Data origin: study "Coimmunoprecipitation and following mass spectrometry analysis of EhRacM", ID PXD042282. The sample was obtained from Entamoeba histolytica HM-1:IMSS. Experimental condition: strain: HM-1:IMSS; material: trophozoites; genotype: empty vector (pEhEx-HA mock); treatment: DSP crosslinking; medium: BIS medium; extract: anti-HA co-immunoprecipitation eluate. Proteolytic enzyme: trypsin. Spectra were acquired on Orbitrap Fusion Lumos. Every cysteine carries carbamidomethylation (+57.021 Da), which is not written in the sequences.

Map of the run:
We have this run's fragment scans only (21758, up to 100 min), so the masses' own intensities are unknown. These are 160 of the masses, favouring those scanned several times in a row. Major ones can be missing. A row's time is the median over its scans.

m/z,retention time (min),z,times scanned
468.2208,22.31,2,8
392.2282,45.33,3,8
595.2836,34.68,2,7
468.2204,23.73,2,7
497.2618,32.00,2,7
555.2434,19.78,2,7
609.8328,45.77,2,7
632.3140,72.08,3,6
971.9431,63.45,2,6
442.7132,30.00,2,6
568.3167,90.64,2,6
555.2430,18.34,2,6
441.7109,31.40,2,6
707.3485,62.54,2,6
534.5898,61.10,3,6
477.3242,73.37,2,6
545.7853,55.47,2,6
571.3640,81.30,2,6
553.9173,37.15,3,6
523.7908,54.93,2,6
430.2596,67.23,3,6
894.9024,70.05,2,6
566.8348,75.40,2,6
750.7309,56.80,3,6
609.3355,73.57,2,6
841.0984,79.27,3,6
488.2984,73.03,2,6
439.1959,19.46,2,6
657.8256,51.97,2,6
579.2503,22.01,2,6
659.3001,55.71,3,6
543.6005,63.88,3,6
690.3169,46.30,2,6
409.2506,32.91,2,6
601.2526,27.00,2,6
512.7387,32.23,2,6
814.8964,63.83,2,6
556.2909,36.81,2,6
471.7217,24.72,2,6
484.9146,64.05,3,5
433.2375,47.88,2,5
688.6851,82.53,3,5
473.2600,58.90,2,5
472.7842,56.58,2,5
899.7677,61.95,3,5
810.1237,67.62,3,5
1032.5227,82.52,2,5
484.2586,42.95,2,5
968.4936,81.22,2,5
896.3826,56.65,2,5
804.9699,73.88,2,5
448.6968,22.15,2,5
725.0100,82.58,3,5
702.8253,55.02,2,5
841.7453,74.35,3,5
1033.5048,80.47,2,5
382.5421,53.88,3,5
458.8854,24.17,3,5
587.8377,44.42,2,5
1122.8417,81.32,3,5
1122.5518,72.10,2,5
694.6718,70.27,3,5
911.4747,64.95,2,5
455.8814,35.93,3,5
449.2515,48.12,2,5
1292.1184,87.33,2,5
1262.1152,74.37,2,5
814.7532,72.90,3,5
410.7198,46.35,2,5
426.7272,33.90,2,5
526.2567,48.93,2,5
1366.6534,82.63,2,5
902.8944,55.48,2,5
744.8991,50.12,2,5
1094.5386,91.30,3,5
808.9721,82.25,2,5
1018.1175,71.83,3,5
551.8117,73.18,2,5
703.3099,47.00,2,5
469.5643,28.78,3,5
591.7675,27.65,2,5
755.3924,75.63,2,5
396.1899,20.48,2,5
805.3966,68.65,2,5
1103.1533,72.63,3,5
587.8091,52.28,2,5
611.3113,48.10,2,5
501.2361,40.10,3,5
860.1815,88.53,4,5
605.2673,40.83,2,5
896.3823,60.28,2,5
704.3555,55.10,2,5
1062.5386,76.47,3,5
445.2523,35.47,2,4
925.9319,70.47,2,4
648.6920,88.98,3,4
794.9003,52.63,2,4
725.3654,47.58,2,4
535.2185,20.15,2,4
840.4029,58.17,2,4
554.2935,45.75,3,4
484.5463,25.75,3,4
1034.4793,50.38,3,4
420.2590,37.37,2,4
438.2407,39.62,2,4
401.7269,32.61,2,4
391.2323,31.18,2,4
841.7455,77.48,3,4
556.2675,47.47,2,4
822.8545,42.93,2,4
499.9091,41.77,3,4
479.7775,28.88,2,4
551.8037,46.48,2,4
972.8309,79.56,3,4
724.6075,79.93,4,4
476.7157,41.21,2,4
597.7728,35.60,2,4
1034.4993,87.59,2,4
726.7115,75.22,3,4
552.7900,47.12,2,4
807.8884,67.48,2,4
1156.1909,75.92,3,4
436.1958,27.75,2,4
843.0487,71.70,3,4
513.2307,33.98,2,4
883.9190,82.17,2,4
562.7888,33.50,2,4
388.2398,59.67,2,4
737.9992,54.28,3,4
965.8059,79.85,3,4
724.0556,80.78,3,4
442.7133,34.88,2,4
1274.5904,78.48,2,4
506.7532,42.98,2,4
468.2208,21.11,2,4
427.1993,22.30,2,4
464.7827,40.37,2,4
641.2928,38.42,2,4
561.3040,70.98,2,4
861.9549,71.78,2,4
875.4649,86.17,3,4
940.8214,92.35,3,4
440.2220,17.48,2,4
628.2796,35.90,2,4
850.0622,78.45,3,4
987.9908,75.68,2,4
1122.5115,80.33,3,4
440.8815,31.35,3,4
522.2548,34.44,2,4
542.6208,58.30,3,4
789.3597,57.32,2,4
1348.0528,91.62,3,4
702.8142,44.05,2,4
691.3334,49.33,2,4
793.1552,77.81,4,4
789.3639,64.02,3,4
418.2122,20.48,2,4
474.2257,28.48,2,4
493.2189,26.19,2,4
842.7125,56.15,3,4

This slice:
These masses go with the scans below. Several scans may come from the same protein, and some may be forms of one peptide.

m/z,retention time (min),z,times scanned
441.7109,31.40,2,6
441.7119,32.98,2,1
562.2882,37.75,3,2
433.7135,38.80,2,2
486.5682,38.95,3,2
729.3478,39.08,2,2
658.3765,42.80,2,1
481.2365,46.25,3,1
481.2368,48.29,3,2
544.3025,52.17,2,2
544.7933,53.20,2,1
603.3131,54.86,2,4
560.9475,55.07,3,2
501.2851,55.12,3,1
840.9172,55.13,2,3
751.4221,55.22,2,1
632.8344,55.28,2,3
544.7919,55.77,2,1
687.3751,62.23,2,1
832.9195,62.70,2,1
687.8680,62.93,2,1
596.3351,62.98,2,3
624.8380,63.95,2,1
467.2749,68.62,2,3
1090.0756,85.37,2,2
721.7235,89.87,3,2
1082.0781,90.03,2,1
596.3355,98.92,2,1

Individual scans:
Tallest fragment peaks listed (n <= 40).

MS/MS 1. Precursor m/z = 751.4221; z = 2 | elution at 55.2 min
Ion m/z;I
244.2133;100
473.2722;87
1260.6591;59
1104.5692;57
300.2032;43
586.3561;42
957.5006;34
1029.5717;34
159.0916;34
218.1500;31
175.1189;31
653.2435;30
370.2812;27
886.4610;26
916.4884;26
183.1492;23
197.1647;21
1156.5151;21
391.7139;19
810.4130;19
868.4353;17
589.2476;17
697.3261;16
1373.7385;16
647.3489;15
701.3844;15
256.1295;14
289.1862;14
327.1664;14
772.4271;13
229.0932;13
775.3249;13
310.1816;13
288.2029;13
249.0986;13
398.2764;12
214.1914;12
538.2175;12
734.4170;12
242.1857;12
Rank 1: KIGVFANADLPSAAK
Match probability: 99%
Other contenders: -
Annotation: a2 at 214.1914; y2 at 218.1500; b2 at 242.1857; internal-PSA at 256.1295; y3 at 289.1862; internal-PSAA at 327.1664; a4 at 370.2812; b4 at 398.2764; y5 at 473.2722; y6 at 586.3561; y7 at 701.3844; y8 at 772.4271; y9 at 886.4610; b9 at 916.4884; y10 at 957.5006; b10 at 1029.5717; y11 at 1104.5692; y13 at 1260.6591; y14 at 1373.7385

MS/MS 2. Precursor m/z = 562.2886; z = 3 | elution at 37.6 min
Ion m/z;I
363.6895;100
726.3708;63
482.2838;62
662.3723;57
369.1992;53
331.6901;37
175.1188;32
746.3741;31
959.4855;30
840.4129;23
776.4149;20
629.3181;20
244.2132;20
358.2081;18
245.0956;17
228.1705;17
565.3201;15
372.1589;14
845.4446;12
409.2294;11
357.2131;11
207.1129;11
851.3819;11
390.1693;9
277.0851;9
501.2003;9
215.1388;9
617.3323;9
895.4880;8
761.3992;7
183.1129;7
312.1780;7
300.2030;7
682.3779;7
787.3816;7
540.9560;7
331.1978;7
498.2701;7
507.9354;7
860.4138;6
Rank 1: VKELM[Oxidation]EVNPM[Oxidation]IGHR
Match probability: 99%
Other contenders: -
Annotation: y1 at 175.1188; b2 at 228.1705; internal-PM[Oxidation] at 245.0956; internal-M[Oxidation]E at 277.0851; y2 at 312.1780; y6-CH4SO(2+) at 331.6901; b3 at 357.2131; y6(2+) at 363.6895; y3 at 369.1992; internal-ELM[Oxidation]-H2O at 372.1589; internal-ELM[Oxidation] at 390.1693; y4 at 482.2838; prec-CH4SO(3+) at 540.9560; y5-CH4SO at 565.3201; b5 at 617.3323; y5 at 629.3181; y6-CH4SO at 662.3723; b6-CH4SO at 682.3779; y6 at 726.3708; b6 at 746.3741; y7-CH4SO at 776.4149; y7 at 840.4129; b7 at 845.4446; b8-CH4SO at 895.4880; b8 at 959.4855

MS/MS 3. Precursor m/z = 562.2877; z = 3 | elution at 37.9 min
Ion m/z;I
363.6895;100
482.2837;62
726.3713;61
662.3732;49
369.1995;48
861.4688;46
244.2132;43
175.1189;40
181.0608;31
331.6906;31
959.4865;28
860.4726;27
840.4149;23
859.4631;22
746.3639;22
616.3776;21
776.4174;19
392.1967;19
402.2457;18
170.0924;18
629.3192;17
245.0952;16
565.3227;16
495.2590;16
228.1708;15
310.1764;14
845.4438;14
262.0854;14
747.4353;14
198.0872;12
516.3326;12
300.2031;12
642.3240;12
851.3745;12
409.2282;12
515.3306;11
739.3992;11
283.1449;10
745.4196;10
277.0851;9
The same precursor as scan 2 and at about the same time. Shared peaks include that scan's b8, y1, y3, y4, y5, y6, y6(2+) and y7.
Rank 1: VKELM[Oxidation]EVNPM[Oxidation]IGHR
Match probability: 99%
Other contenders: -
Annotation: y1 at 175.1189; b2 at 228.1708; internal-PM[Oxidation] at 245.0952; internal-M[Oxidation]E at 277.0851; y6-CH4SO(2+) at 331.6906; y6(2+) at 363.6895; y3 at 369.1995; y4 at 482.2837; y5-CH4SO at 565.3227; y5 at 629.3192; y6-CH4SO at 662.3732; y6 at 726.3713; y7-CH4SO at 776.4174; y7 at 840.4149; b7 at 845.4438; b8 at 959.4865

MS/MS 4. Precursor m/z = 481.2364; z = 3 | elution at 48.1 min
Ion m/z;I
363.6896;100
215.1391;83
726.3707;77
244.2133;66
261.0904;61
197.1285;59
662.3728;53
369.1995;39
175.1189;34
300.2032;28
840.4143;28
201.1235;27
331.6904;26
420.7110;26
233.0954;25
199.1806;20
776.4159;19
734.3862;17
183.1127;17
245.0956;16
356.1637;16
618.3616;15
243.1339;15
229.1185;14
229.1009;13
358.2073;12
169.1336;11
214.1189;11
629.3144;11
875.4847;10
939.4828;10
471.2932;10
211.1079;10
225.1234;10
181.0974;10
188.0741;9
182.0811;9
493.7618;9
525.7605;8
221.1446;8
Against scan 3, the neutral mass is about 243.15 Da lighter. The peaks in common include scan 3's y1, y3, y5, y6, y6(2+) and y7.
Rank 1: ELMEVNPM[Oxidation]IGHR
Match probability: 99%
Other contenders: -
Annotation: y1 at 175.1189; internal-EV-CO at 201.1235; internal-EV-H2O at 211.1079; internal-VN at 214.1189; a2 at 215.1391; b2-H2O at 225.1234; internal-EV at 229.1185; internal-ME-CO at 233.0954; b2 at 243.1339; internal-PM[Oxidation] at 245.0956; internal-ME at 261.0904; y6-CH4SO(2+) at 331.6904; b3-H2O at 356.1637; y6(2+) at 363.6896; y3 at 369.1995; y7(2+) at 420.7110; y9-H2O(2+) at 525.7605; y5 at 629.3144; y6-CH4SO at 662.3728; y6 at 726.3707; y7-CH4SO at 776.4159; y7 at 840.4143; y8-CH4SO at 875.4847; y8 at 939.4828

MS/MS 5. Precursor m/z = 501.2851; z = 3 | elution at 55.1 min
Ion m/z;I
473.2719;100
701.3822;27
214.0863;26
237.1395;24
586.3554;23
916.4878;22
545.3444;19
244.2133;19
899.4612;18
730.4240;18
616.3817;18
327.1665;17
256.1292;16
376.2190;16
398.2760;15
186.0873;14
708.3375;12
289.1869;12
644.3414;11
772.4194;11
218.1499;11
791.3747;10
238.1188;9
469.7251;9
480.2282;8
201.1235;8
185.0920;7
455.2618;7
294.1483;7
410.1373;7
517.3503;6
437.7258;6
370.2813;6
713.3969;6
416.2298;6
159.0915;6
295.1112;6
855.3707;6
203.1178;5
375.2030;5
Same neutral mass as scan 1, in a different charge state and at about the same time. Shared peaks include scan 1's b4, b9, y2, y3, y5, y6, y7 and y8.
Rank 1: KIGVFANADLPSAAK
Match probability: 99%
Other contenders: -
Annotation: internal-PS at 185.0920; internal-AN at 186.0873; y2-NH3 at 201.1235; y2 at 218.1499; y5(2+) at 237.1395; internal-PSA-H2O at 238.1188; internal-PSA at 256.1292; y3 at 289.1869; internal-PSAA at 327.1665; a4 at 370.2813; internal-GVFA at 375.2030; y4 at 376.2190; b4 at 398.2760; y5-H2O at 455.2618; y5 at 473.2719; a5 at 517.3503; b5 at 545.3444; y6 at 586.3554; b6 at 616.3817; y7 at 701.3822; b7-NH3 at 713.3969; b7 at 730.4240; y8 at 772.4194; b9-NH3 at 899.4612; b9 at 916.4878

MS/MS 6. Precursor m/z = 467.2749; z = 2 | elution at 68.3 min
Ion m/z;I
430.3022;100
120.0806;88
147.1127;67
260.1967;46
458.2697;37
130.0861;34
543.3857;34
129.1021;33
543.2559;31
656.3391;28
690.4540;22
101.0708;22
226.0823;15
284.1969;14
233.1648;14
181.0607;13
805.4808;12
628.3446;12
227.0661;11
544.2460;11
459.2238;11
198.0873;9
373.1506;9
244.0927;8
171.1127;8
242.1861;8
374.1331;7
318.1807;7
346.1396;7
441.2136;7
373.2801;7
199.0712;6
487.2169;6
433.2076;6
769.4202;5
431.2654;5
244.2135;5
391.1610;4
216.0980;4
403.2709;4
Rank 1: QDFIGLLK
Match probability: 99%
Other contenders: -
Annotation: a1 at 101.0708; imm. F at 120.0806; y1-H2O at 129.1021; y1-NH3 at 130.0861; y1 at 147.1127; internal-IG at 171.1127; a2 at 216.0980; b2-H2O at 226.0823; b2-NH3 at 227.0661; y2-H2O at 242.1861; b2 at 244.0927; y2 at 260.1967; internal-IGL at 284.1969; internal-FIG at 318.1807; b3-H2O at 373.1506; y3 at 373.2801; b3-NH3 at 374.1331; b3 at 391.1610; y4 at 430.3022; internal-FIGL at 431.2654; internal-DFIG at 433.2076; prec-H2O(2+) at 458.2697; b4-NH3 at 487.2169; b5-H2O at 543.2559; y5 at 543.3857; b6-H2O at 656.3391; y6 at 690.4540; b7-H2O at 769.4202; y7 at 805.4808

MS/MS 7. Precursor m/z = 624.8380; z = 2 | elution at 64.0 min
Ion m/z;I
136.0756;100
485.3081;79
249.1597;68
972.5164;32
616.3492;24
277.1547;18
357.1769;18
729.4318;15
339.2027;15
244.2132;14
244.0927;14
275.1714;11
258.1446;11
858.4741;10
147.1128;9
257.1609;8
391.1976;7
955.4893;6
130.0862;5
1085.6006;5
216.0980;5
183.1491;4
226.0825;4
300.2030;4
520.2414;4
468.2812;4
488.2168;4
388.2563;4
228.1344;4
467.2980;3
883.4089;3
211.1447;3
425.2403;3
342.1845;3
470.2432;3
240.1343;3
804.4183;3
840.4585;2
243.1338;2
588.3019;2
Rank 1: YLNELMPLQK
Match probability: 99%
Other contenders: -
Annotation: y1-NH3 at 130.0862; imm. Y at 136.0756; y1 at 147.1128; internal-PL-CO at 183.1491; internal-PL at 211.1447; internal-NE-CO at 216.0980; internal-NE-H2O at 226.0825; internal-LN at 228.1344; internal-EL at 243.1338; internal-NE at 244.0927; a2 at 249.1597; y2-H2O at 257.1609; y2-NH3 at 258.1446; y2 at 275.1714; b2 at 277.1547; internal-PLQ at 339.2027; internal-LMP at 342.1845; internal-LNE at 357.1769; y3 at 388.2563; b3 at 391.1976; y4-H2O at 467.2980; y4-NH3 at 468.2812; internal-MPLQ at 470.2432; y4 at 485.3081; internal-NELM at 488.2168; b4 at 520.2414; y5 at 616.3492; y6 at 729.4318; y7-H2O at 840.4585; y7 at 858.4741; y8-NH3 at 955.4893; y8 at 972.5164; y9 at 1085.6006

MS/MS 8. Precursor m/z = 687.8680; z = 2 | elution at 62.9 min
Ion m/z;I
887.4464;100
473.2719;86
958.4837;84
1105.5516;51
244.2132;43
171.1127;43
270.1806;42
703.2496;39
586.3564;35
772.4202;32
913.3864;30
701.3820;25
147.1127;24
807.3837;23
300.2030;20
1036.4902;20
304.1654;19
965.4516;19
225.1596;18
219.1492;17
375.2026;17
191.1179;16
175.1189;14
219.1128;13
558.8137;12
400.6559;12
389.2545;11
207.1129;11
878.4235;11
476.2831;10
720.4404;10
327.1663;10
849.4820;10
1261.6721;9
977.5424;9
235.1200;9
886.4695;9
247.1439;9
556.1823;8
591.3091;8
Compared with scan 1, this peptide measures about 127.11 Da lighter. Recurring here: scan 1's y5, y6, y7 and y8.
Rank 1: IGVFAN[Deamidated]ADLPSAAK
Match probability: 99%
Other contenders: -
Annotation: y1 at 147.1127; b2 at 171.1127; internal-FA-CO at 191.1179; internal-FA at 219.1128; internal-VF-CO at 219.1492; internal-VF at 247.1439; b3 at 270.1806; internal-GVF at 304.1654; internal-PSAA at 327.1663; internal-GVFA at 375.2026; y5 at 473.2719; y6 at 586.3564; y7 at 701.3820; y8 at 772.4202; y9 at 887.4464; y10 at 958.4837; y11 at 1105.5516

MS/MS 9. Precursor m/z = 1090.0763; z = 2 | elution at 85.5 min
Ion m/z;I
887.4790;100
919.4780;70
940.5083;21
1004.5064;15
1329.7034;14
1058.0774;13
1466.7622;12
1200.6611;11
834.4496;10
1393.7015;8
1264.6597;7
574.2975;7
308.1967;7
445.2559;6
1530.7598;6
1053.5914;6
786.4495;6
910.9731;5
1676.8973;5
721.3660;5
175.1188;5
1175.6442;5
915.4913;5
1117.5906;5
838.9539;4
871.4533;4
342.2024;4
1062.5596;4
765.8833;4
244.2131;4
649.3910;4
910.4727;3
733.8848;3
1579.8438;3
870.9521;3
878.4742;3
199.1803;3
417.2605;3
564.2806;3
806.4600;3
Rank 1: LLDPPLHEFLPTLEELM[Oxidation]R
Match probability: 99%
Other contenders: -
Annotation: y1 at 175.1188; a2 at 199.1803; internal-PPL at 308.1967; b3 at 342.2024; internal-PPLH at 445.2559; y4 at 564.2806; internal-PPLHE at 574.2975; b6 at 649.3910; internal-PPLHEF at 721.3660; y12-CH4SO(2+) at 733.8848; y12(2+) at 765.8833; b7 at 786.4495; y14-CH4SO(2+) at 838.9539; y14(2+) at 870.9521; y14(2+) isotope at 871.4533; y15-CH4SO(2+) at 887.4790; y15-H2O(2+) at 910.4727; y15-NH3(2+) at 910.9731; b8 at 915.4913; y15(2+) at 919.4780; y8-CH4SO at 940.5083; y8 at 1004.5064; y9-CH4SO at 1053.5914; prec-CH4SO(2+) at 1058.0774; b9 at 1062.5596; y9 at 1117.5906; b10 at 1175.6442; y10-CH4SO at 1200.6611; y10 at 1264.6597; y11-CH4SO at 1329.7034; y11 at 1393.7015; y12-CH4SO at 1466.7622; y12 at 1530.7598; y13-CH4SO at 1579.8438; y14-CH4SO at 1676.8973

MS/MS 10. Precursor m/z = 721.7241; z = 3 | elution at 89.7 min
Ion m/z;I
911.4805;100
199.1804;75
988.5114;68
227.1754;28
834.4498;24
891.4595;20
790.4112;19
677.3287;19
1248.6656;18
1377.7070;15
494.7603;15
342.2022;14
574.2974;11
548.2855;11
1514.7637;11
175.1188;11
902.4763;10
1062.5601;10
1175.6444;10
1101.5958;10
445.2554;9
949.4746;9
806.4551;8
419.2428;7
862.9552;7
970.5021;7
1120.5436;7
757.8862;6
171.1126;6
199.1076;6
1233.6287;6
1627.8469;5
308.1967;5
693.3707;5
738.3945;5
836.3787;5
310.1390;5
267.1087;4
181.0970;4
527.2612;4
Against scan 9, the neutral mass is about 15.99 Da lighter. Shared peaks include scan 9's b3, b9, b10 and y1. Shifted by that mass: scan 9's y4 to 548.2855, y8 to 988.5114, y9 to 1101.5958, y10 to 1248.6656, y11 to 1377.7070.
Rank 1: LLDPPLHEFLPTLEELMR
Match probability: 99%
Other contenders: -
Annotation: internal-PT-CO at 171.1126; y1 at 175.1188; internal-PT-H2O at 181.0970; internal-PT at 199.1076; a2 at 199.1804; b2 at 227.1754; internal-HE at 267.1087; internal-PPL at 308.1967; internal-DPP at 310.1390; b3 at 342.2022; y3 at 419.2428; internal-PPLH at 445.2554; y8(2+) at 494.7603; internal-LHEF at 527.2612; y4 at 548.2855; internal-PPLHE at 574.2974; y5 at 677.3287; y12(2+) at 757.8862; y6 at 790.4112; y14(2+) at 862.9552; y7 at 891.4595; y15-H2O(2+) at 902.4763; y15(2+) at 911.4805; y8-H2O at 970.5021; y8 at 988.5114; b9 at 1062.5601; y9 at 1101.5958; b10 at 1175.6444; y10 at 1248.6656; y11 at 1377.7070; y12 at 1514.7637; y13 at 1627.8469

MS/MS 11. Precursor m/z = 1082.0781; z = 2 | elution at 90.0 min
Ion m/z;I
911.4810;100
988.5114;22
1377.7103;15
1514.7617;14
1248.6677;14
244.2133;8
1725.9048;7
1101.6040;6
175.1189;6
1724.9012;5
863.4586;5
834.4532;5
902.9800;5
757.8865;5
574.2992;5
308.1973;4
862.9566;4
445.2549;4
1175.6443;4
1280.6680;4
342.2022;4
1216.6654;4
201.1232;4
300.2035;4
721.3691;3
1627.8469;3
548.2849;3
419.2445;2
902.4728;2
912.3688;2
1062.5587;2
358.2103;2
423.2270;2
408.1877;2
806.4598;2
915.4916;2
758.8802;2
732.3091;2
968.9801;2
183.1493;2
The same neutral mass as scan 10, at another charge and at about the same time. The peaks in common include scan 10's y9, y10, y11, y12, y12(2+), y13, y14(2+) and y15(2+).
Rank 1: LLDPPLHEFLPTLEELMR
Match probability: 99%
Other contenders: -
Annotation: y1 at 175.1189; internal-PPL at 308.1973; b3 at 342.2022; internal-FLP at 358.2103; y3 at 419.2445; internal-PPLH at 445.2549; y4 at 548.2849; internal-PPLHE at 574.2992; internal-PPLHEF at 721.3691; y12(2+) at 757.8865; y14(2+) at 862.9566; y14(2+) isotope at 863.4586; y15-H2O(2+) at 902.4728; y15-H2O(2+) isotope at 902.9800; y15(2+) at 911.4810; b8 at 915.4916; y8 at 988.5114; b9 at 1062.5587; y9 at 1101.6040; b10 at 1175.6443; y10 at 1248.6677; y11 at 1377.7103; y12 at 1514.7617; y13 at 1627.8469; y14 at 1724.9012; y14 isotope at 1725.9048

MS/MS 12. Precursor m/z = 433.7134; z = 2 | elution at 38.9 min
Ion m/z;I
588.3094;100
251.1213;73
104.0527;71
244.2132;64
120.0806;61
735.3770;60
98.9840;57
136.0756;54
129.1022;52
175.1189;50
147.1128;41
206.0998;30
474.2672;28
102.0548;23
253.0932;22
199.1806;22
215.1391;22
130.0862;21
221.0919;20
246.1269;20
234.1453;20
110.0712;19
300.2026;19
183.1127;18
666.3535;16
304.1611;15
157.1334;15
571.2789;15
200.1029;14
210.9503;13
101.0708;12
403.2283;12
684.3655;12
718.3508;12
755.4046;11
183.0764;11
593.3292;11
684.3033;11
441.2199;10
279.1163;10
Rank 1: MFNAVER
Match probability: 99%
Other contenders: -
Annotation: imm. E at 102.0548; imm. M at 104.0527; imm. F at 120.0806; y1 at 175.1189; a2 at 251.1213; b2 at 279.1163; y2 at 304.1611; y3 at 403.2283; y4 at 474.2672; y5-NH3 at 571.2789; y5 at 588.3094; y6-NH3 at 718.3508; y6 at 735.3770

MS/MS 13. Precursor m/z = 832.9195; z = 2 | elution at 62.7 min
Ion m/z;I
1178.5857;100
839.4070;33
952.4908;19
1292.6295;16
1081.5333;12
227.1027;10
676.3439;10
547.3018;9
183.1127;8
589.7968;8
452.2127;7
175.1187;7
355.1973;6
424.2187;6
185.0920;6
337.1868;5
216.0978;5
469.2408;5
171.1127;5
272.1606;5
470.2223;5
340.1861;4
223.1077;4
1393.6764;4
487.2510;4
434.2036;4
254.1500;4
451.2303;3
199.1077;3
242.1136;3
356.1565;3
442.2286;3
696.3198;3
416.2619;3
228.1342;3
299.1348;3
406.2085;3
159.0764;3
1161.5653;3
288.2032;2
Rank 1: LGTTNPEIYEMQIR
Match probability: 99%
Other contenders: -
Annotation: internal-GT at 159.0764; b2 at 171.1127; y1 at 175.1187; internal-PE-CO at 199.1077; internal-TN at 216.0978; internal-PE at 227.1027; b3-H2O at 254.1500; b3 at 272.1606; y2 at 288.2032; internal-PEI at 340.1861; b4-H2O at 355.1973; y3 at 416.2619; b5-H2O at 469.2408; b5-NH3 at 470.2223; b5 at 487.2510; y4 at 547.3018; y9(2+) at 589.7968; y5 at 676.3439; b7-NH3 at 696.3198; y6 at 839.4070; y7 at 952.4908; y8 at 1081.5333; y9-NH3 at 1161.5653; y9 at 1178.5857; y10 at 1292.6295; y11 at 1393.6764

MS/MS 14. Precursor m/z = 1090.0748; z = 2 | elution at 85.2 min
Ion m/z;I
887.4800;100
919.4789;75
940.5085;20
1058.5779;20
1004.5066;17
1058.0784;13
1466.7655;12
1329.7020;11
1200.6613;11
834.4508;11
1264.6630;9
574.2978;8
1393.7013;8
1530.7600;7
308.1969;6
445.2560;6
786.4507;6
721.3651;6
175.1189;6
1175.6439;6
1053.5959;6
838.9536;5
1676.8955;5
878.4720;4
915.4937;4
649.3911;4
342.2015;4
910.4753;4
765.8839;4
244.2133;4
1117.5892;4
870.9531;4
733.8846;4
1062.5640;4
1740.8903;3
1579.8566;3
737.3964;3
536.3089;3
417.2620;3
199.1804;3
The same precursor as scan 9 and at about the same time. Shared peaks include scan 9's y8, y9, y10, y11, y12, y12(2+), y14(2+) and y15(2+).
Rank 1: LLDPPLHEFLPTLEELM[Oxidation]R
Match probability: 99%
Other contenders: -
Annotation: y1 at 175.1189; a2 at 199.1804; internal-PPL at 308.1969; b3 at 342.2015; internal-PPLH at 445.2560; b5 at 536.3089; internal-PPLHE at 574.2978; b6 at 649.3911; internal-PPLHEF at 721.3651; y12-CH4SO(2+) at 733.8846; internal-PLHEFL at 737.3964; y12(2+) at 765.8839; b7 at 786.4507; y14-CH4SO(2+) at 838.9536; y14(2+) at 870.9531; y15-CH4SO(2+) at 887.4800; y15-H2O(2+) at 910.4753; b8 at 915.4937; y15(2+) at 919.4789; y8-CH4SO at 940.5085; y8 at 1004.5066; y9-CH4SO at 1053.5959; prec-CH4SO(2+) at 1058.0784; prec-CH4SO(2+) isotope at 1058.5779; b9 at 1062.5640; y9 at 1117.5892; b10 at 1175.6439; y10-CH4SO at 1200.6613; y10 at 1264.6630; y11-CH4SO at 1329.7020; y11 at 1393.7013; y12-CH4SO at 1466.7655; y12 at 1530.7600; y13-CH4SO at 1579.8566; y14-CH4SO at 1676.8955; y14 at 1740.8903

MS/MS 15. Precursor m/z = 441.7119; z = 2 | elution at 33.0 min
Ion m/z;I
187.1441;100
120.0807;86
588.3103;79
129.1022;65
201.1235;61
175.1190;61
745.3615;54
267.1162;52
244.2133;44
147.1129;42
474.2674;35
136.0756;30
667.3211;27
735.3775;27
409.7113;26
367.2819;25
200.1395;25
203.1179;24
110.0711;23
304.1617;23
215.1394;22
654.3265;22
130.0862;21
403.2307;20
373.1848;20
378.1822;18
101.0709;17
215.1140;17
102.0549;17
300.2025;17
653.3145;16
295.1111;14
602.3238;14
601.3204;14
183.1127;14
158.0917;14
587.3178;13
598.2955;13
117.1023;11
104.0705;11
Relative to scan 12, this peptide measures about 16.00 Da heavier. Shared peaks include scan 12's y1, y2, y3, y4, y5 and y6. Shifted by that mass: that scan's b2 to 295.1111.
Rank 1: M[Oxidation]FNAVER
Match probability: 99%
Other contenders: -
Annotation: imm. E at 102.0549; imm. F at 120.0807; y1-NH3 at 158.0917; y1 at 175.1190; a2 at 267.1162; b2 at 295.1111; y2 at 304.1617; y3 at 403.2307; prec-CH4SO(2+) at 409.7113; y4 at 474.2674; y5 at 588.3103; y6 at 735.3775

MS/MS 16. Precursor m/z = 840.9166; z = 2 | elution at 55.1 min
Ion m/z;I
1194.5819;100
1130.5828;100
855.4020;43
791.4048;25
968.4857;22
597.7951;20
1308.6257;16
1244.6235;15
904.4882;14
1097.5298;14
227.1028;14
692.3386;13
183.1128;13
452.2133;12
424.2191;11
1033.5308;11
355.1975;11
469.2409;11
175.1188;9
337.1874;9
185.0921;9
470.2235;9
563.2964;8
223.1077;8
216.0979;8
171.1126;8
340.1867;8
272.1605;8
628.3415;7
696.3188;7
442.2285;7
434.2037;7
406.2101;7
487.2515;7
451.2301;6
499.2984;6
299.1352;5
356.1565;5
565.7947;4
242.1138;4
Compared with scan 13, this peptide measures about 15.99 Da heavier. The peaks in common include that scan's b2, b3, b5 and y1. Moved by the same mass: scan 13's y4 to 563.2964, y5 to 692.3386, y6 to 855.4020, y7 to 968.4857, y8 to 1097.5298.
Rank 1: LGTTNPEIYEM[Oxidation]QIR
Match probability: 99%
Other contenders: -
Annotation: b2 at 171.1126; y1 at 175.1188; internal-TN at 216.0979; internal-PE at 227.1028; b3 at 272.1605; internal-PEI at 340.1867; b4-H2O at 355.1975; b5-H2O at 469.2409; b5-NH3 at 470.2235; b5 at 487.2515; y4-CH4SO at 499.2984; y4 at 563.2964; y9-CH4SO(2+) at 565.7947; y9(2+) at 597.7951; y5-CH4SO at 628.3415; y5 at 692.3386; b7-NH3 at 696.3188; y6-CH4SO at 791.4048; y6 at 855.4020; y7-CH4SO at 904.4882; y7 at 968.4857; y8-CH4SO at 1033.5308; y8 at 1097.5298; y9-CH4SO at 1130.5828; y9 at 1194.5819; y10-CH4SO at 1244.6235; y10 at 1308.6257

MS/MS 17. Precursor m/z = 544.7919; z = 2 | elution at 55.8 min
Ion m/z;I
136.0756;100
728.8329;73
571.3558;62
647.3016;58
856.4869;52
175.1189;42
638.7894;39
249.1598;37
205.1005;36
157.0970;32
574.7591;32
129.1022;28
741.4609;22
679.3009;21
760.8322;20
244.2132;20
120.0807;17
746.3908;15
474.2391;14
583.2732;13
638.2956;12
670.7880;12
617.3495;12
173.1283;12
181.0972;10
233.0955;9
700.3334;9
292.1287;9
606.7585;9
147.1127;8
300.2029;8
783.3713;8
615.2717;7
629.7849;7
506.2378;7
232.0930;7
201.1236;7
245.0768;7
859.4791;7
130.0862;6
Rank 1: TMN[Deamidated]GLPVTVR
Match probability: 99%
Other contenders: -
Annotation: y1 at 175.1189; a2 at 205.1005; b2 at 233.0955; y5 at 571.3558; y7 at 741.4609; y8 at 856.4869

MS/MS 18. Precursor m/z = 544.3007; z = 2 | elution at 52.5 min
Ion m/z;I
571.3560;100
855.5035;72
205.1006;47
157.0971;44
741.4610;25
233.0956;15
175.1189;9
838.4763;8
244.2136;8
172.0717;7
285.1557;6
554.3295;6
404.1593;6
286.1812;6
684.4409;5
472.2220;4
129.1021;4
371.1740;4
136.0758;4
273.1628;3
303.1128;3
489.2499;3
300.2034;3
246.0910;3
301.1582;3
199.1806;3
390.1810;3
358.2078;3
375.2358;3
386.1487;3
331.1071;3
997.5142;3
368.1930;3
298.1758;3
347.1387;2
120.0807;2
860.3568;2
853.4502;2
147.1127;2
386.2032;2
Relative to scan 17, the neutral mass is about 0.98 Da lighter. Recurring here: scan 17's b2, y1, y5 and y7. Shifted by that mass: that scan's y8 to 855.5035.
Rank 1: TMNGLPVTVR
Match probability: 99%
Other contenders: -
Annotation: internal-NG at 172.0717; y1 at 175.1189; a2 at 205.1006; b2 at 233.0956; internal-MN at 246.0910; internal-NGL at 285.1557; y5(2+) at 286.1812; internal-PVT at 298.1758; internal-MNG at 303.1128; b3 at 347.1387; y3-NH3 at 358.2078; y3 at 375.2358; b4-H2O at 386.1487; b4 at 404.1593; y5-NH3 at 554.3295; y5 at 571.3560; y6 at 684.4409; y7 at 741.4610; y8-NH3 at 838.4763; y8 at 855.5035

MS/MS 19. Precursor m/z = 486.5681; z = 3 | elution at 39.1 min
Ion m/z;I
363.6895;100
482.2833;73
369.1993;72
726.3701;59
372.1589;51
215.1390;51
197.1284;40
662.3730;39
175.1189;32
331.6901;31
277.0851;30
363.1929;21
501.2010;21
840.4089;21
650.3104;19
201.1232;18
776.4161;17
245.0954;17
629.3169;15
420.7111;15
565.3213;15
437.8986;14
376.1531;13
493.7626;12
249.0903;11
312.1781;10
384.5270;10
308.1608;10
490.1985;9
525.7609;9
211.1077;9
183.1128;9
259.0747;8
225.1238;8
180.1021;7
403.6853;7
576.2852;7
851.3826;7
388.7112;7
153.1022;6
Relative to scan 4, this peptide measures about 16.00 Da heavier. Recurring here: that scan's y1, y3, y5, y6, y6(2+), y7 and y7(2+).
Rank 1: ELM[Oxidation]EVNPM[Oxidation]IGHR
Match probability: 99%
Other contenders: -
Annotation: y1 at 175.1189; a2 at 215.1390; b2-H2O at 225.1238; internal-PM[Oxidation] at 245.0954; internal-M[Oxidation]E-CO at 249.0903; internal-M[Oxidation]E-H2O at 259.0747; internal-M[Oxidation]E at 277.0851; y2 at 312.1781; y6-CH4SO(2+) at 331.6901; y6(2+) at 363.6895; y3 at 369.1993; b3-H2O at 372.1589; internal-M[Oxidation]EV at 376.1531; y7-CH4SO(2+) at 388.7112; y7(2+) at 420.7111; y4 at 482.2833; internal-M[Oxidation]EVN at 490.1985; b4-H2O at 501.2010; y9-H2O(2+) at 525.7609; y5-CH4SO at 565.3213; y5 at 629.3169; y6-CH4SO at 662.3730; y6 at 726.3701; y7-CH4SO at 776.4161; y7 at 840.4089

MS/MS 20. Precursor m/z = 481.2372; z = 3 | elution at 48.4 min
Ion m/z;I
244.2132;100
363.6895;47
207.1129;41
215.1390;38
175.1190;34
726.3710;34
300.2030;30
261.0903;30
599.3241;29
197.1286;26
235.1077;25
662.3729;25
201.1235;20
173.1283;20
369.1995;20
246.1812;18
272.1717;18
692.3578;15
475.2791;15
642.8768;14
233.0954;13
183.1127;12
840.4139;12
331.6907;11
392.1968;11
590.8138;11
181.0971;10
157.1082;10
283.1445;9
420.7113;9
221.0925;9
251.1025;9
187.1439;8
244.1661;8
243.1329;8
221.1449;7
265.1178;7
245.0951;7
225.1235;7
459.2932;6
The same precursor as scan 4 and at about the same time. Recurring here: that scan's b2, y1, y3, y6, y6(2+), y7 and y7(2+).
Rank 1: ELMEVNPM[Oxidation]IGHR
Match probability: 90%
Other contenders: -
Annotation: y1-H2O at 157.1082; y1 at 175.1190; a2 at 215.1390; b2-H2O at 225.1235; b2 at 243.1329; y6-CH4SO(2+) at 331.6907; y6(2+) at 363.6895; y3 at 369.1995; y7(2+) at 420.7113; y6-CH4SO at 662.3729; y6 at 726.3710; y7 at 840.4139

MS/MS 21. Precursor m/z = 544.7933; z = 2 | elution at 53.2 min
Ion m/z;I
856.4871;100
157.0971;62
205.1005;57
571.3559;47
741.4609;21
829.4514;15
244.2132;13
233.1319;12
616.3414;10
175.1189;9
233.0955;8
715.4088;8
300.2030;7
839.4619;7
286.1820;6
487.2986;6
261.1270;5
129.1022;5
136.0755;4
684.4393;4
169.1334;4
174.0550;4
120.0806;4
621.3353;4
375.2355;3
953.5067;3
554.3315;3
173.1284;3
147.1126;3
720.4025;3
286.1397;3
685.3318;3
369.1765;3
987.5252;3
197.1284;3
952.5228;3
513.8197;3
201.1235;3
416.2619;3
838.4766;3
The same precursor as scan 17, but 3 min earlier. The peaks in common include that scan's b2, y1, y5, y7 and y8.
Rank 1: TMN[Deamidated]GLPVTVR
Match probability: 99%
Other contenders: -
Annotation: internal-PV-CO at 169.1334; internal-VT-CO at 173.1284; y1 at 175.1189; internal-PV at 197.1284; internal-VT at 201.1235; a2 at 205.1005; b2 at 233.0955; internal-N[Deamidated]GL at 286.1397; y5(2+) at 286.1820; y3 at 375.2355; y5-NH3 at 554.3315; y5 at 571.3559; y6 at 684.4393; y7 at 741.4609; y8-H2O at 838.4766; y8-NH3 at 839.4619; y8 at 856.4871; y9 at 987.5252

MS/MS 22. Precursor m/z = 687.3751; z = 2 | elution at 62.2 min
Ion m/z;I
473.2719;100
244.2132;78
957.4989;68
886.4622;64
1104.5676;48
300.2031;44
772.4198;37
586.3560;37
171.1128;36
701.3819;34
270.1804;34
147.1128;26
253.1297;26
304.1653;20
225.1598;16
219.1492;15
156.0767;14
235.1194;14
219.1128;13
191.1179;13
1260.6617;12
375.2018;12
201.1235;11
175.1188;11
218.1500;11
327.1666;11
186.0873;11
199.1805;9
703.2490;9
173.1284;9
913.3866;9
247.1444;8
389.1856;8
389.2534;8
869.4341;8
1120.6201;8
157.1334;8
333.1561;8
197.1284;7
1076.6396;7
Compared with scan 8, the neutral mass is about 0.99 Da lighter. Shared peaks include that scan's b2, b3, y1, y5, y6, y7 and y8. Moved by the same mass: that scan's y9 to 886.4622, y10 to 957.4989, y11 to 1104.5676.
Rank 1: IGVFANADLPSAAK
Match probability: 99%
Other contenders: -
Annotation: y1 at 147.1128; b2 at 171.1128; internal-AN at 186.0873; internal-FA-CO at 191.1179; y2-NH3 at 201.1235; y2 at 218.1500; internal-FA at 219.1128; internal-VF-CO at 219.1492; internal-VF at 247.1444; b3 at 270.1804; internal-GVF at 304.1653; internal-PSAA at 327.1666; internal-FAN at 333.1561; internal-GVFA at 375.2018; y5 at 473.2719; y6 at 586.3560; y7 at 701.3819; y8 at 772.4198; y9-NH3 at 869.4341; y9 at 886.4622; y10 at 957.4989; y11 at 1104.5676; y13 at 1260.6617

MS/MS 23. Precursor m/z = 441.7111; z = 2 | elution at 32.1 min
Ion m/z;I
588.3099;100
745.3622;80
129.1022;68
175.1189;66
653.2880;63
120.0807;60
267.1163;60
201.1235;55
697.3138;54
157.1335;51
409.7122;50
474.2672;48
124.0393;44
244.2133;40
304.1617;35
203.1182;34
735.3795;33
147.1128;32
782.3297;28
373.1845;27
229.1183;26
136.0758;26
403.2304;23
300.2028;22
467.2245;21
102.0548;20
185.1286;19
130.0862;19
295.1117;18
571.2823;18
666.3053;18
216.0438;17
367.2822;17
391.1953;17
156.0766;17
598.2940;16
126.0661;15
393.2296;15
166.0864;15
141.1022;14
The same precursor as scan 15. Shared peaks include that scan's b2, y1, y2, y3, y4, y5 and y6.
Rank 1: M[Oxidation]FNAVER
Match probability: 99%
Other contenders: -
Annotation: imm. E at 102.0548; imm. F at 120.0807; y1 at 175.1189; a2 at 267.1163; b2 at 295.1117; y2 at 304.1617; y3 at 403.2304; prec-CH4SO(2+) at 409.7122; y4 at 474.2672; y5-NH3 at 571.2823; y5 at 588.3099; y6 at 735.3795

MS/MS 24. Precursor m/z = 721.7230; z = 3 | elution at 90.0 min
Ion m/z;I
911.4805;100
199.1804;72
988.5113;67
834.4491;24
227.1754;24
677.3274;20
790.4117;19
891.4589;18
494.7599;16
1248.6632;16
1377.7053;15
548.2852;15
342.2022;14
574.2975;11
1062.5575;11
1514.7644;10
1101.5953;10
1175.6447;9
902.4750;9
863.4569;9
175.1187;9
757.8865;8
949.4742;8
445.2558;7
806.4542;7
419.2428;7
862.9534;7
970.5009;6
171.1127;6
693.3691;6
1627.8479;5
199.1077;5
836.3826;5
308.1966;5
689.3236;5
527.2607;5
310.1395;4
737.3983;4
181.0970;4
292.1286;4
Same precursor as scan 10 and at about the same time. Recurring here: scan 10's y9, y10, y11, y12, y12(2+), y13, y14(2+) and y15(2+).
Rank 1: LLDPPLHEFLPTLEELMR
Match probability: 99%
Other contenders: -
Annotation: internal-PT-CO at 171.1127; y1 at 175.1187; internal-PT-H2O at 181.0970; internal-PT at 199.1077; a2 at 199.1804; b2 at 227.1754; internal-PPL at 308.1966; internal-DPP at 310.1395; b3 at 342.2022; y3 at 419.2428; internal-PPLH at 445.2558; y8(2+) at 494.7599; internal-LHEF at 527.2607; y4 at 548.2852; internal-PPLHE at 574.2975; y5 at 677.3274; internal-PLHEFL at 737.3983; y12(2+) at 757.8865; y6 at 790.4117; y14(2+) at 862.9534; y14(2+) isotope at 863.4569; y7 at 891.4589; y15-H2O(2+) at 902.4750; y15(2+) at 911.4805; y8-H2O at 970.5009; y8 at 988.5113; b9 at 1062.5575; y9 at 1101.5953; b10 at 1175.6447; y10 at 1248.6632; y11 at 1377.7053; y12 at 1514.7644; y13 at 1627.8479

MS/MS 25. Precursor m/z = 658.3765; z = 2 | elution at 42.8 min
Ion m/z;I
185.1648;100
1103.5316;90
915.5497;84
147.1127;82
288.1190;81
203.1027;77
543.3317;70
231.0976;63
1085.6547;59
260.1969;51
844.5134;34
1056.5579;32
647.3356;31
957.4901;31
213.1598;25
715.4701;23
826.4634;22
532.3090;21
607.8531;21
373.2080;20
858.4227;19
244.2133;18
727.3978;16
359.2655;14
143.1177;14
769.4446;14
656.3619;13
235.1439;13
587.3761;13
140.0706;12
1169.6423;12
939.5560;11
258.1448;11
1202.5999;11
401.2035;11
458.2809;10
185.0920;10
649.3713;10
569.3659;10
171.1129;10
Rank 1: TEGLAEKEVVLK
Match probability: 99%
Other contenders: -
Annotation: internal-GL-CO at 143.1177; y1 at 147.1127; internal-GL at 171.1129; internal-VL-CO at 185.1648; a2 at 203.1027; internal-VL at 213.1598; b2 at 231.0976; internal-EK at 258.1448; y2 at 260.1969; b3 at 288.1190; y3 at 359.2655; a4 at 373.2080; b4 at 401.2035; y8(2+) at 458.2809; y10(2+) at 543.3317; y5-H2O at 569.3659; y5 at 587.3761; y11(2+) at 607.8531; prec-H2O(2+) at 649.3713; y6 at 715.4701; y7 at 844.5134; b8 at 858.4227; y8 at 915.5497; b9 at 957.4901; b10 at 1056.5579; y10 at 1085.6547; b11 at 1169.6423

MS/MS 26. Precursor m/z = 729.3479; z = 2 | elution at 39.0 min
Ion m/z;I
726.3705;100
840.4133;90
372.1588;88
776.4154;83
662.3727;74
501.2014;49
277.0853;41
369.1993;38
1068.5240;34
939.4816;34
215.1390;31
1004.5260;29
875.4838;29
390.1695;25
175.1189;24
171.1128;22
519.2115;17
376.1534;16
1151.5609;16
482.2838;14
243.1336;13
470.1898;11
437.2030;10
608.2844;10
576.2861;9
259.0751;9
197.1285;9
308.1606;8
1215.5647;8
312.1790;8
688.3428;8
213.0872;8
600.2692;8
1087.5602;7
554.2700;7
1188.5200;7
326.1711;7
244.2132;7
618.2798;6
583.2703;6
The same neutral mass as scan 19, at another charge and at about the same time. Recurring here: that scan's y1, y2, y3, y4, y6 and y7.
Rank 1: ELM[Oxidation]EVNPM[Oxidation]IGHR
Match probability: 99%
Other contenders: -
Annotation: internal-IG at 171.1128; y1 at 175.1189; a2 at 215.1390; b2 at 243.1336; internal-M[Oxidation]E-H2O at 259.0751; internal-M[Oxidation]E at 277.0853; y2 at 312.1790; b3-CH4SO at 326.1711; y3 at 369.1993; b3-H2O at 372.1588; internal-M[Oxidation]EV at 376.1534; b3 at 390.1695; y4 at 482.2838; b4-H2O at 501.2014; b4 at 519.2115; y10-CH4SO(2+) at 576.2861; b5-H2O at 600.2692; y10(2+) at 608.2844; b5 at 618.2798; y6-CH4SO at 662.3727; y6 at 726.3705; y7-CH4SO at 776.4154; y7 at 840.4133; y8-CH4SO at 875.4838; y8 at 939.4816; y9-CH4SO at 1004.5260; y9 at 1068.5240; y10-CH4SO at 1151.5609; y10 at 1215.5647

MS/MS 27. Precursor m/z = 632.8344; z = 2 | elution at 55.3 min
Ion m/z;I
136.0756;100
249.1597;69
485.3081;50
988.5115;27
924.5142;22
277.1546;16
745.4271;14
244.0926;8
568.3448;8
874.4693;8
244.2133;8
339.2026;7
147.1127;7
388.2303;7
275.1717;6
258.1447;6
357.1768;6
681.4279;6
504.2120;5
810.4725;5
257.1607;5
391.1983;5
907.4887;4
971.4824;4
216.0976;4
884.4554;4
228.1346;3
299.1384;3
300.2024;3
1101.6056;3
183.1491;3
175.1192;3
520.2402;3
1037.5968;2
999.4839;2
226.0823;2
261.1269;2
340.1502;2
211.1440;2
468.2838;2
Compared with scan 7, the neutral mass is about 15.99 Da heavier. Recurring here: that scan's b2, b3, b4, y1, y2 and y4. Moved by the same mass: that scan's y6 to 745.4271, y7 to 874.4693, y8 to 988.5115, y9 to 1101.6056.
Rank 1: YLNELM[Oxidation]PLQK
Match probability: 99%
Other contenders: -
Annotation: imm. Y at 136.0756; y1 at 147.1127; internal-PL-CO at 183.1491; internal-PL at 211.1440; internal-NE-CO at 216.0976; internal-NE-H2O at 226.0823; internal-LN at 228.1346; internal-NE at 244.0926; a2 at 249.1597; y2-H2O at 257.1607; y2-NH3 at 258.1447; internal-LM[Oxidation] at 261.1269; y2 at 275.1717; b2 at 277.1546; internal-PLQ at 339.2026; internal-LNE at 357.1768; b3 at 391.1983; y4-NH3 at 468.2838; y4 at 485.3081; internal-NELM[Oxidation] at 504.2120; b4 at 520.2402; y5-CH4SO at 568.3448; y6-CH4SO at 681.4279; y6 at 745.4271; y7-CH4SO at 810.4725; y7 at 874.4693; y8-CH4SO at 924.5142; y8-NH3 at 971.4824; y8 at 988.5115; y9-CH4SO at 1037.5968; y9 at 1101.6056

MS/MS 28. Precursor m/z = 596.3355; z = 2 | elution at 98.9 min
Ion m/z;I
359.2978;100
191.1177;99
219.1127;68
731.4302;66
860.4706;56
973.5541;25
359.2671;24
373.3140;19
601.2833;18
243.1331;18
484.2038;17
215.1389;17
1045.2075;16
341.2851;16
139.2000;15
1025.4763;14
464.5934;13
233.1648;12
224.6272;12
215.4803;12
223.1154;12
Rank 1: AFLEATAEVIK
Match probability: 90%
Other contenders: -
Annotation: a2 at 191.1177; internal-LE-CO at 215.1389; b2 at 219.1127; internal-LE at 243.1331; y3 at 359.2671; y7 at 731.4302; y8 at 860.4706; y9 at 973.5541

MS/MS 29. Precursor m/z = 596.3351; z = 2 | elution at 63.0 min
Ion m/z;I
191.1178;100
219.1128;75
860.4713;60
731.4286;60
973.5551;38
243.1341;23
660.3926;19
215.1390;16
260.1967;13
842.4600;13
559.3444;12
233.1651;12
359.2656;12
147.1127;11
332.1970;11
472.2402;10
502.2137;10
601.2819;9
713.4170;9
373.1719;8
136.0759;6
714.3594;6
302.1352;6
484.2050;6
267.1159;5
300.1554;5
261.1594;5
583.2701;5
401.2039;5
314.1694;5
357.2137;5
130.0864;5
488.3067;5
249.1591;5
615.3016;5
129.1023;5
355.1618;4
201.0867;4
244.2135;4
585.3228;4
Same precursor as scan 28, but 36 min earlier. Recurring here: that scan's b2, y3, y7, y8 and y9.
Rank 1: AFLEATAEVIK
Match probability: 99%
Other contenders: -
Annotation: y1-H2O at 129.1023; y1-NH3 at 130.0864; y1 at 147.1127; a2 at 191.1178; internal-EA at 201.0867; internal-LE-CO at 215.1390; b2 at 219.1128; internal-FL-CO at 233.1651; internal-LE at 243.1341; y2 at 260.1967; internal-FL at 261.1594; internal-AEV at 300.1554; internal-EAT at 302.1352; internal-LEA at 314.1694; b3 at 332.1970; y7-H2O(2+) at 357.2137; y3 at 359.2656; internal-EATA at 373.1719; internal-TAEV at 401.2039; y4 at 488.3067; y5 at 559.3444; y6 at 660.3926; y7-H2O at 713.4170; y7 at 731.4286; y8-H2O at 842.4600; y8 at 860.4713; y9 at 973.5551

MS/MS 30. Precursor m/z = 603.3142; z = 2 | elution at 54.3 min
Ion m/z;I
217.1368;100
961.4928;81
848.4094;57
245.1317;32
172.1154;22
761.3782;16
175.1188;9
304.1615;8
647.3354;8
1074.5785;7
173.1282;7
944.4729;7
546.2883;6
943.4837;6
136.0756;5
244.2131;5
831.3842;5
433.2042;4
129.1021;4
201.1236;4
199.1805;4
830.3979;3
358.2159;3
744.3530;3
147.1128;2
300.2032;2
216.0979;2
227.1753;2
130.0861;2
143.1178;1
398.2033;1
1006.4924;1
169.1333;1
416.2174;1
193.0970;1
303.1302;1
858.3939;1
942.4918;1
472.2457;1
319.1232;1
Rank 1: MILSNTLEER
Match probability: 99%
Other contenders: -
Annotation: internal-LS-CO at 173.1282; y1 at 175.1188; internal-IL-CO at 199.1805; internal-LS at 201.1236; internal-NT at 216.0979; a2 at 217.1368; internal-IL at 227.1753; b2 at 245.1317; internal-SNT at 303.1302; y2 at 304.1615; b3 at 358.2159; y3 at 433.2042; y8-H2O(2+) at 472.2457; y4 at 546.2883; y5 at 647.3354; y6-NH3 at 744.3530; y6 at 761.3782; y7-H2O at 830.3979; y7-NH3 at 831.3842; y7 at 848.4094; y8-H2O at 943.4837; y8-NH3 at 944.4729; y8 at 961.4928; y9 at 1074.5785

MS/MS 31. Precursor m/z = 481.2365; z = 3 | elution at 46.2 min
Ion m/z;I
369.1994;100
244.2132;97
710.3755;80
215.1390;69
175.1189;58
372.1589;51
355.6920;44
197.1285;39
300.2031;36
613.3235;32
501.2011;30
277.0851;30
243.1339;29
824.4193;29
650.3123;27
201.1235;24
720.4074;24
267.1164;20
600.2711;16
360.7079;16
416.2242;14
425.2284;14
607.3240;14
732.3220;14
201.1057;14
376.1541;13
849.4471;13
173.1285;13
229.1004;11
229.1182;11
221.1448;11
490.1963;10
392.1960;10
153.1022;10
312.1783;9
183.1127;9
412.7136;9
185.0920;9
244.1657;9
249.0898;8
Same precursor as scan 4, but 2 min earlier. A modification may sit on another residue here, which would move the fragments between the two sites. The peaks in common include scan 4's b2, y1 and y3.
Rank 1: ELM[Oxidation]EVNPMIGHR
Match probability: 99%
Other contenders: -
Annotation: y1 at 175.1189; internal-PM-CO at 201.1057; internal-EV-CO at 201.1235; a2 at 215.1390; internal-PM at 229.1004; internal-EV at 229.1182; b2 at 243.1339; internal-M[Oxidation]E-CO at 249.0898; internal-M[Oxidation]E at 277.0851; y2 at 312.1783; y6(2+) at 355.6920; y3 at 369.1994; b3-H2O at 372.1589; internal-M[Oxidation]EV at 376.1541; y7(2+) at 412.7136; internal-M[Oxidation]EVN at 490.1963; b4-H2O at 501.2011; b5-H2O at 600.2711; y5 at 613.3235; y6 at 710.3755; b6 at 732.3220; y7 at 824.4193

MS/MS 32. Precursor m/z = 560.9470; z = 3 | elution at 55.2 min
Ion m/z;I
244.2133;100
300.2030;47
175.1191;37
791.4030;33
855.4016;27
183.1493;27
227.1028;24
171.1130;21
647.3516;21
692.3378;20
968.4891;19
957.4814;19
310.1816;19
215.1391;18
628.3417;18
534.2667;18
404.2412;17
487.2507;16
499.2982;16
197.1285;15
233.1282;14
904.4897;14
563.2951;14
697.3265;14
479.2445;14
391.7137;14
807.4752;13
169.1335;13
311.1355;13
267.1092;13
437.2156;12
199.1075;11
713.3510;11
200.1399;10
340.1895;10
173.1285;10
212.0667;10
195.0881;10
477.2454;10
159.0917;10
Same neutral mass as scan 16, in a different charge state and at about the same time. Shared peaks include scan 16's b2, b5, y1, y4, y5, y6 and y7.
Rank 1: LGTTNPEIYEM[Oxidation]QIR
Match probability: 99%
Other contenders: -
Annotation: b2 at 171.1130; y1 at 175.1191; internal-PEI at 340.1895; b5 at 487.2507; y4-CH4SO at 499.2982; y4 at 563.2951; y5-CH4SO at 628.3417; y5 at 692.3378; b7 at 713.3510; y6-CH4SO at 791.4030; y6 at 855.4016; y7-CH4SO at 904.4897; y7 at 968.4891

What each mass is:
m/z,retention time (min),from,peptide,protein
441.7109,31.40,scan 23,M[Oxidation]FNAVER,PPDK
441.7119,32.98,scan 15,M[Oxidation]FNAVER,PPDK
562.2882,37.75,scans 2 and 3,VKELM[Oxidation]EVNPM[Oxidation]IGHR,PPDK
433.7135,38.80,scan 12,MFNAVER,PPDK
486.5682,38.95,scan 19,ELM[Oxidation]EVNPM[Oxidation]IGHR,PPDK
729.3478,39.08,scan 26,ELM[Oxidation]EVNPM[Oxidation]IGHR,PPDK
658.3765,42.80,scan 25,TEGLAEKEVVLK,PPDK
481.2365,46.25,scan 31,ELM[Oxidation]EVNPMIGHR,PPDK
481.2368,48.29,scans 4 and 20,ELMEVNPM[Oxidation]IGHR,PPDK
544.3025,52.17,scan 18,TMNGLPVTVR,PPDK
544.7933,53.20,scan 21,TMN[Deamidated]GLPVTVR,PPDK
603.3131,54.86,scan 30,MILSNTLEER,PPDK
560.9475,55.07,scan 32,LGTTNPEIYEM[Oxidation]QIR,PPDK
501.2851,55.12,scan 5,KIGVFANADLPSAAK,PPDK
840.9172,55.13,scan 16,LGTTNPEIYEM[Oxidation]QIR,PPDK
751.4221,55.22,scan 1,KIGVFANADLPSAAK,PPDK
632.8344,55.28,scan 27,YLNELM[Oxidation]PLQK,PPDK
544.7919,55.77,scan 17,TMN[Deamidated]GLPVTVR,PPDK
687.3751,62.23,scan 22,IGVFANADLPSAAK,PPDK
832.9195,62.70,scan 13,LGTTNPEIYEMQIR,PPDK
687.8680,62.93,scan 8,IGVFAN[Deamidated]ADLPSAAK,PPDK
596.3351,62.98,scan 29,AFLEATAEVIK,PPDK
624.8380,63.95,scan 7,YLNELMPLQK,PPDK
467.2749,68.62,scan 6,QDFIGLLK,PPDK
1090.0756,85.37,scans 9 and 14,LLDPPLHEFLPTLEELM[Oxidation]R,PPDK
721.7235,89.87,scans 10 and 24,LLDPPLHEFLPTLEELMR,PPDK
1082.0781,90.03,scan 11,LLDPPLHEFLPTLEELMR,PPDK
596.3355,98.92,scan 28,AFLEATAEVIK,PPDK

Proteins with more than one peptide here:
- Scans 1, 2, 3, 4, 5, 6, 7, 8, 9, 10, 11, 12, 13, 14, 15, 16, 17, 18, 19, 20, 21, 22, 23, 24, 25, 26, 27, 28, 29, 30, 31 and 32: 13 peptides of Pyruvate, phosphate dikinase (PPDK, P37213). These scans cover residues 533-547, 565-571, 578-587, 590-635, 646-657, 659-672 and 676-700 of its 885 residues.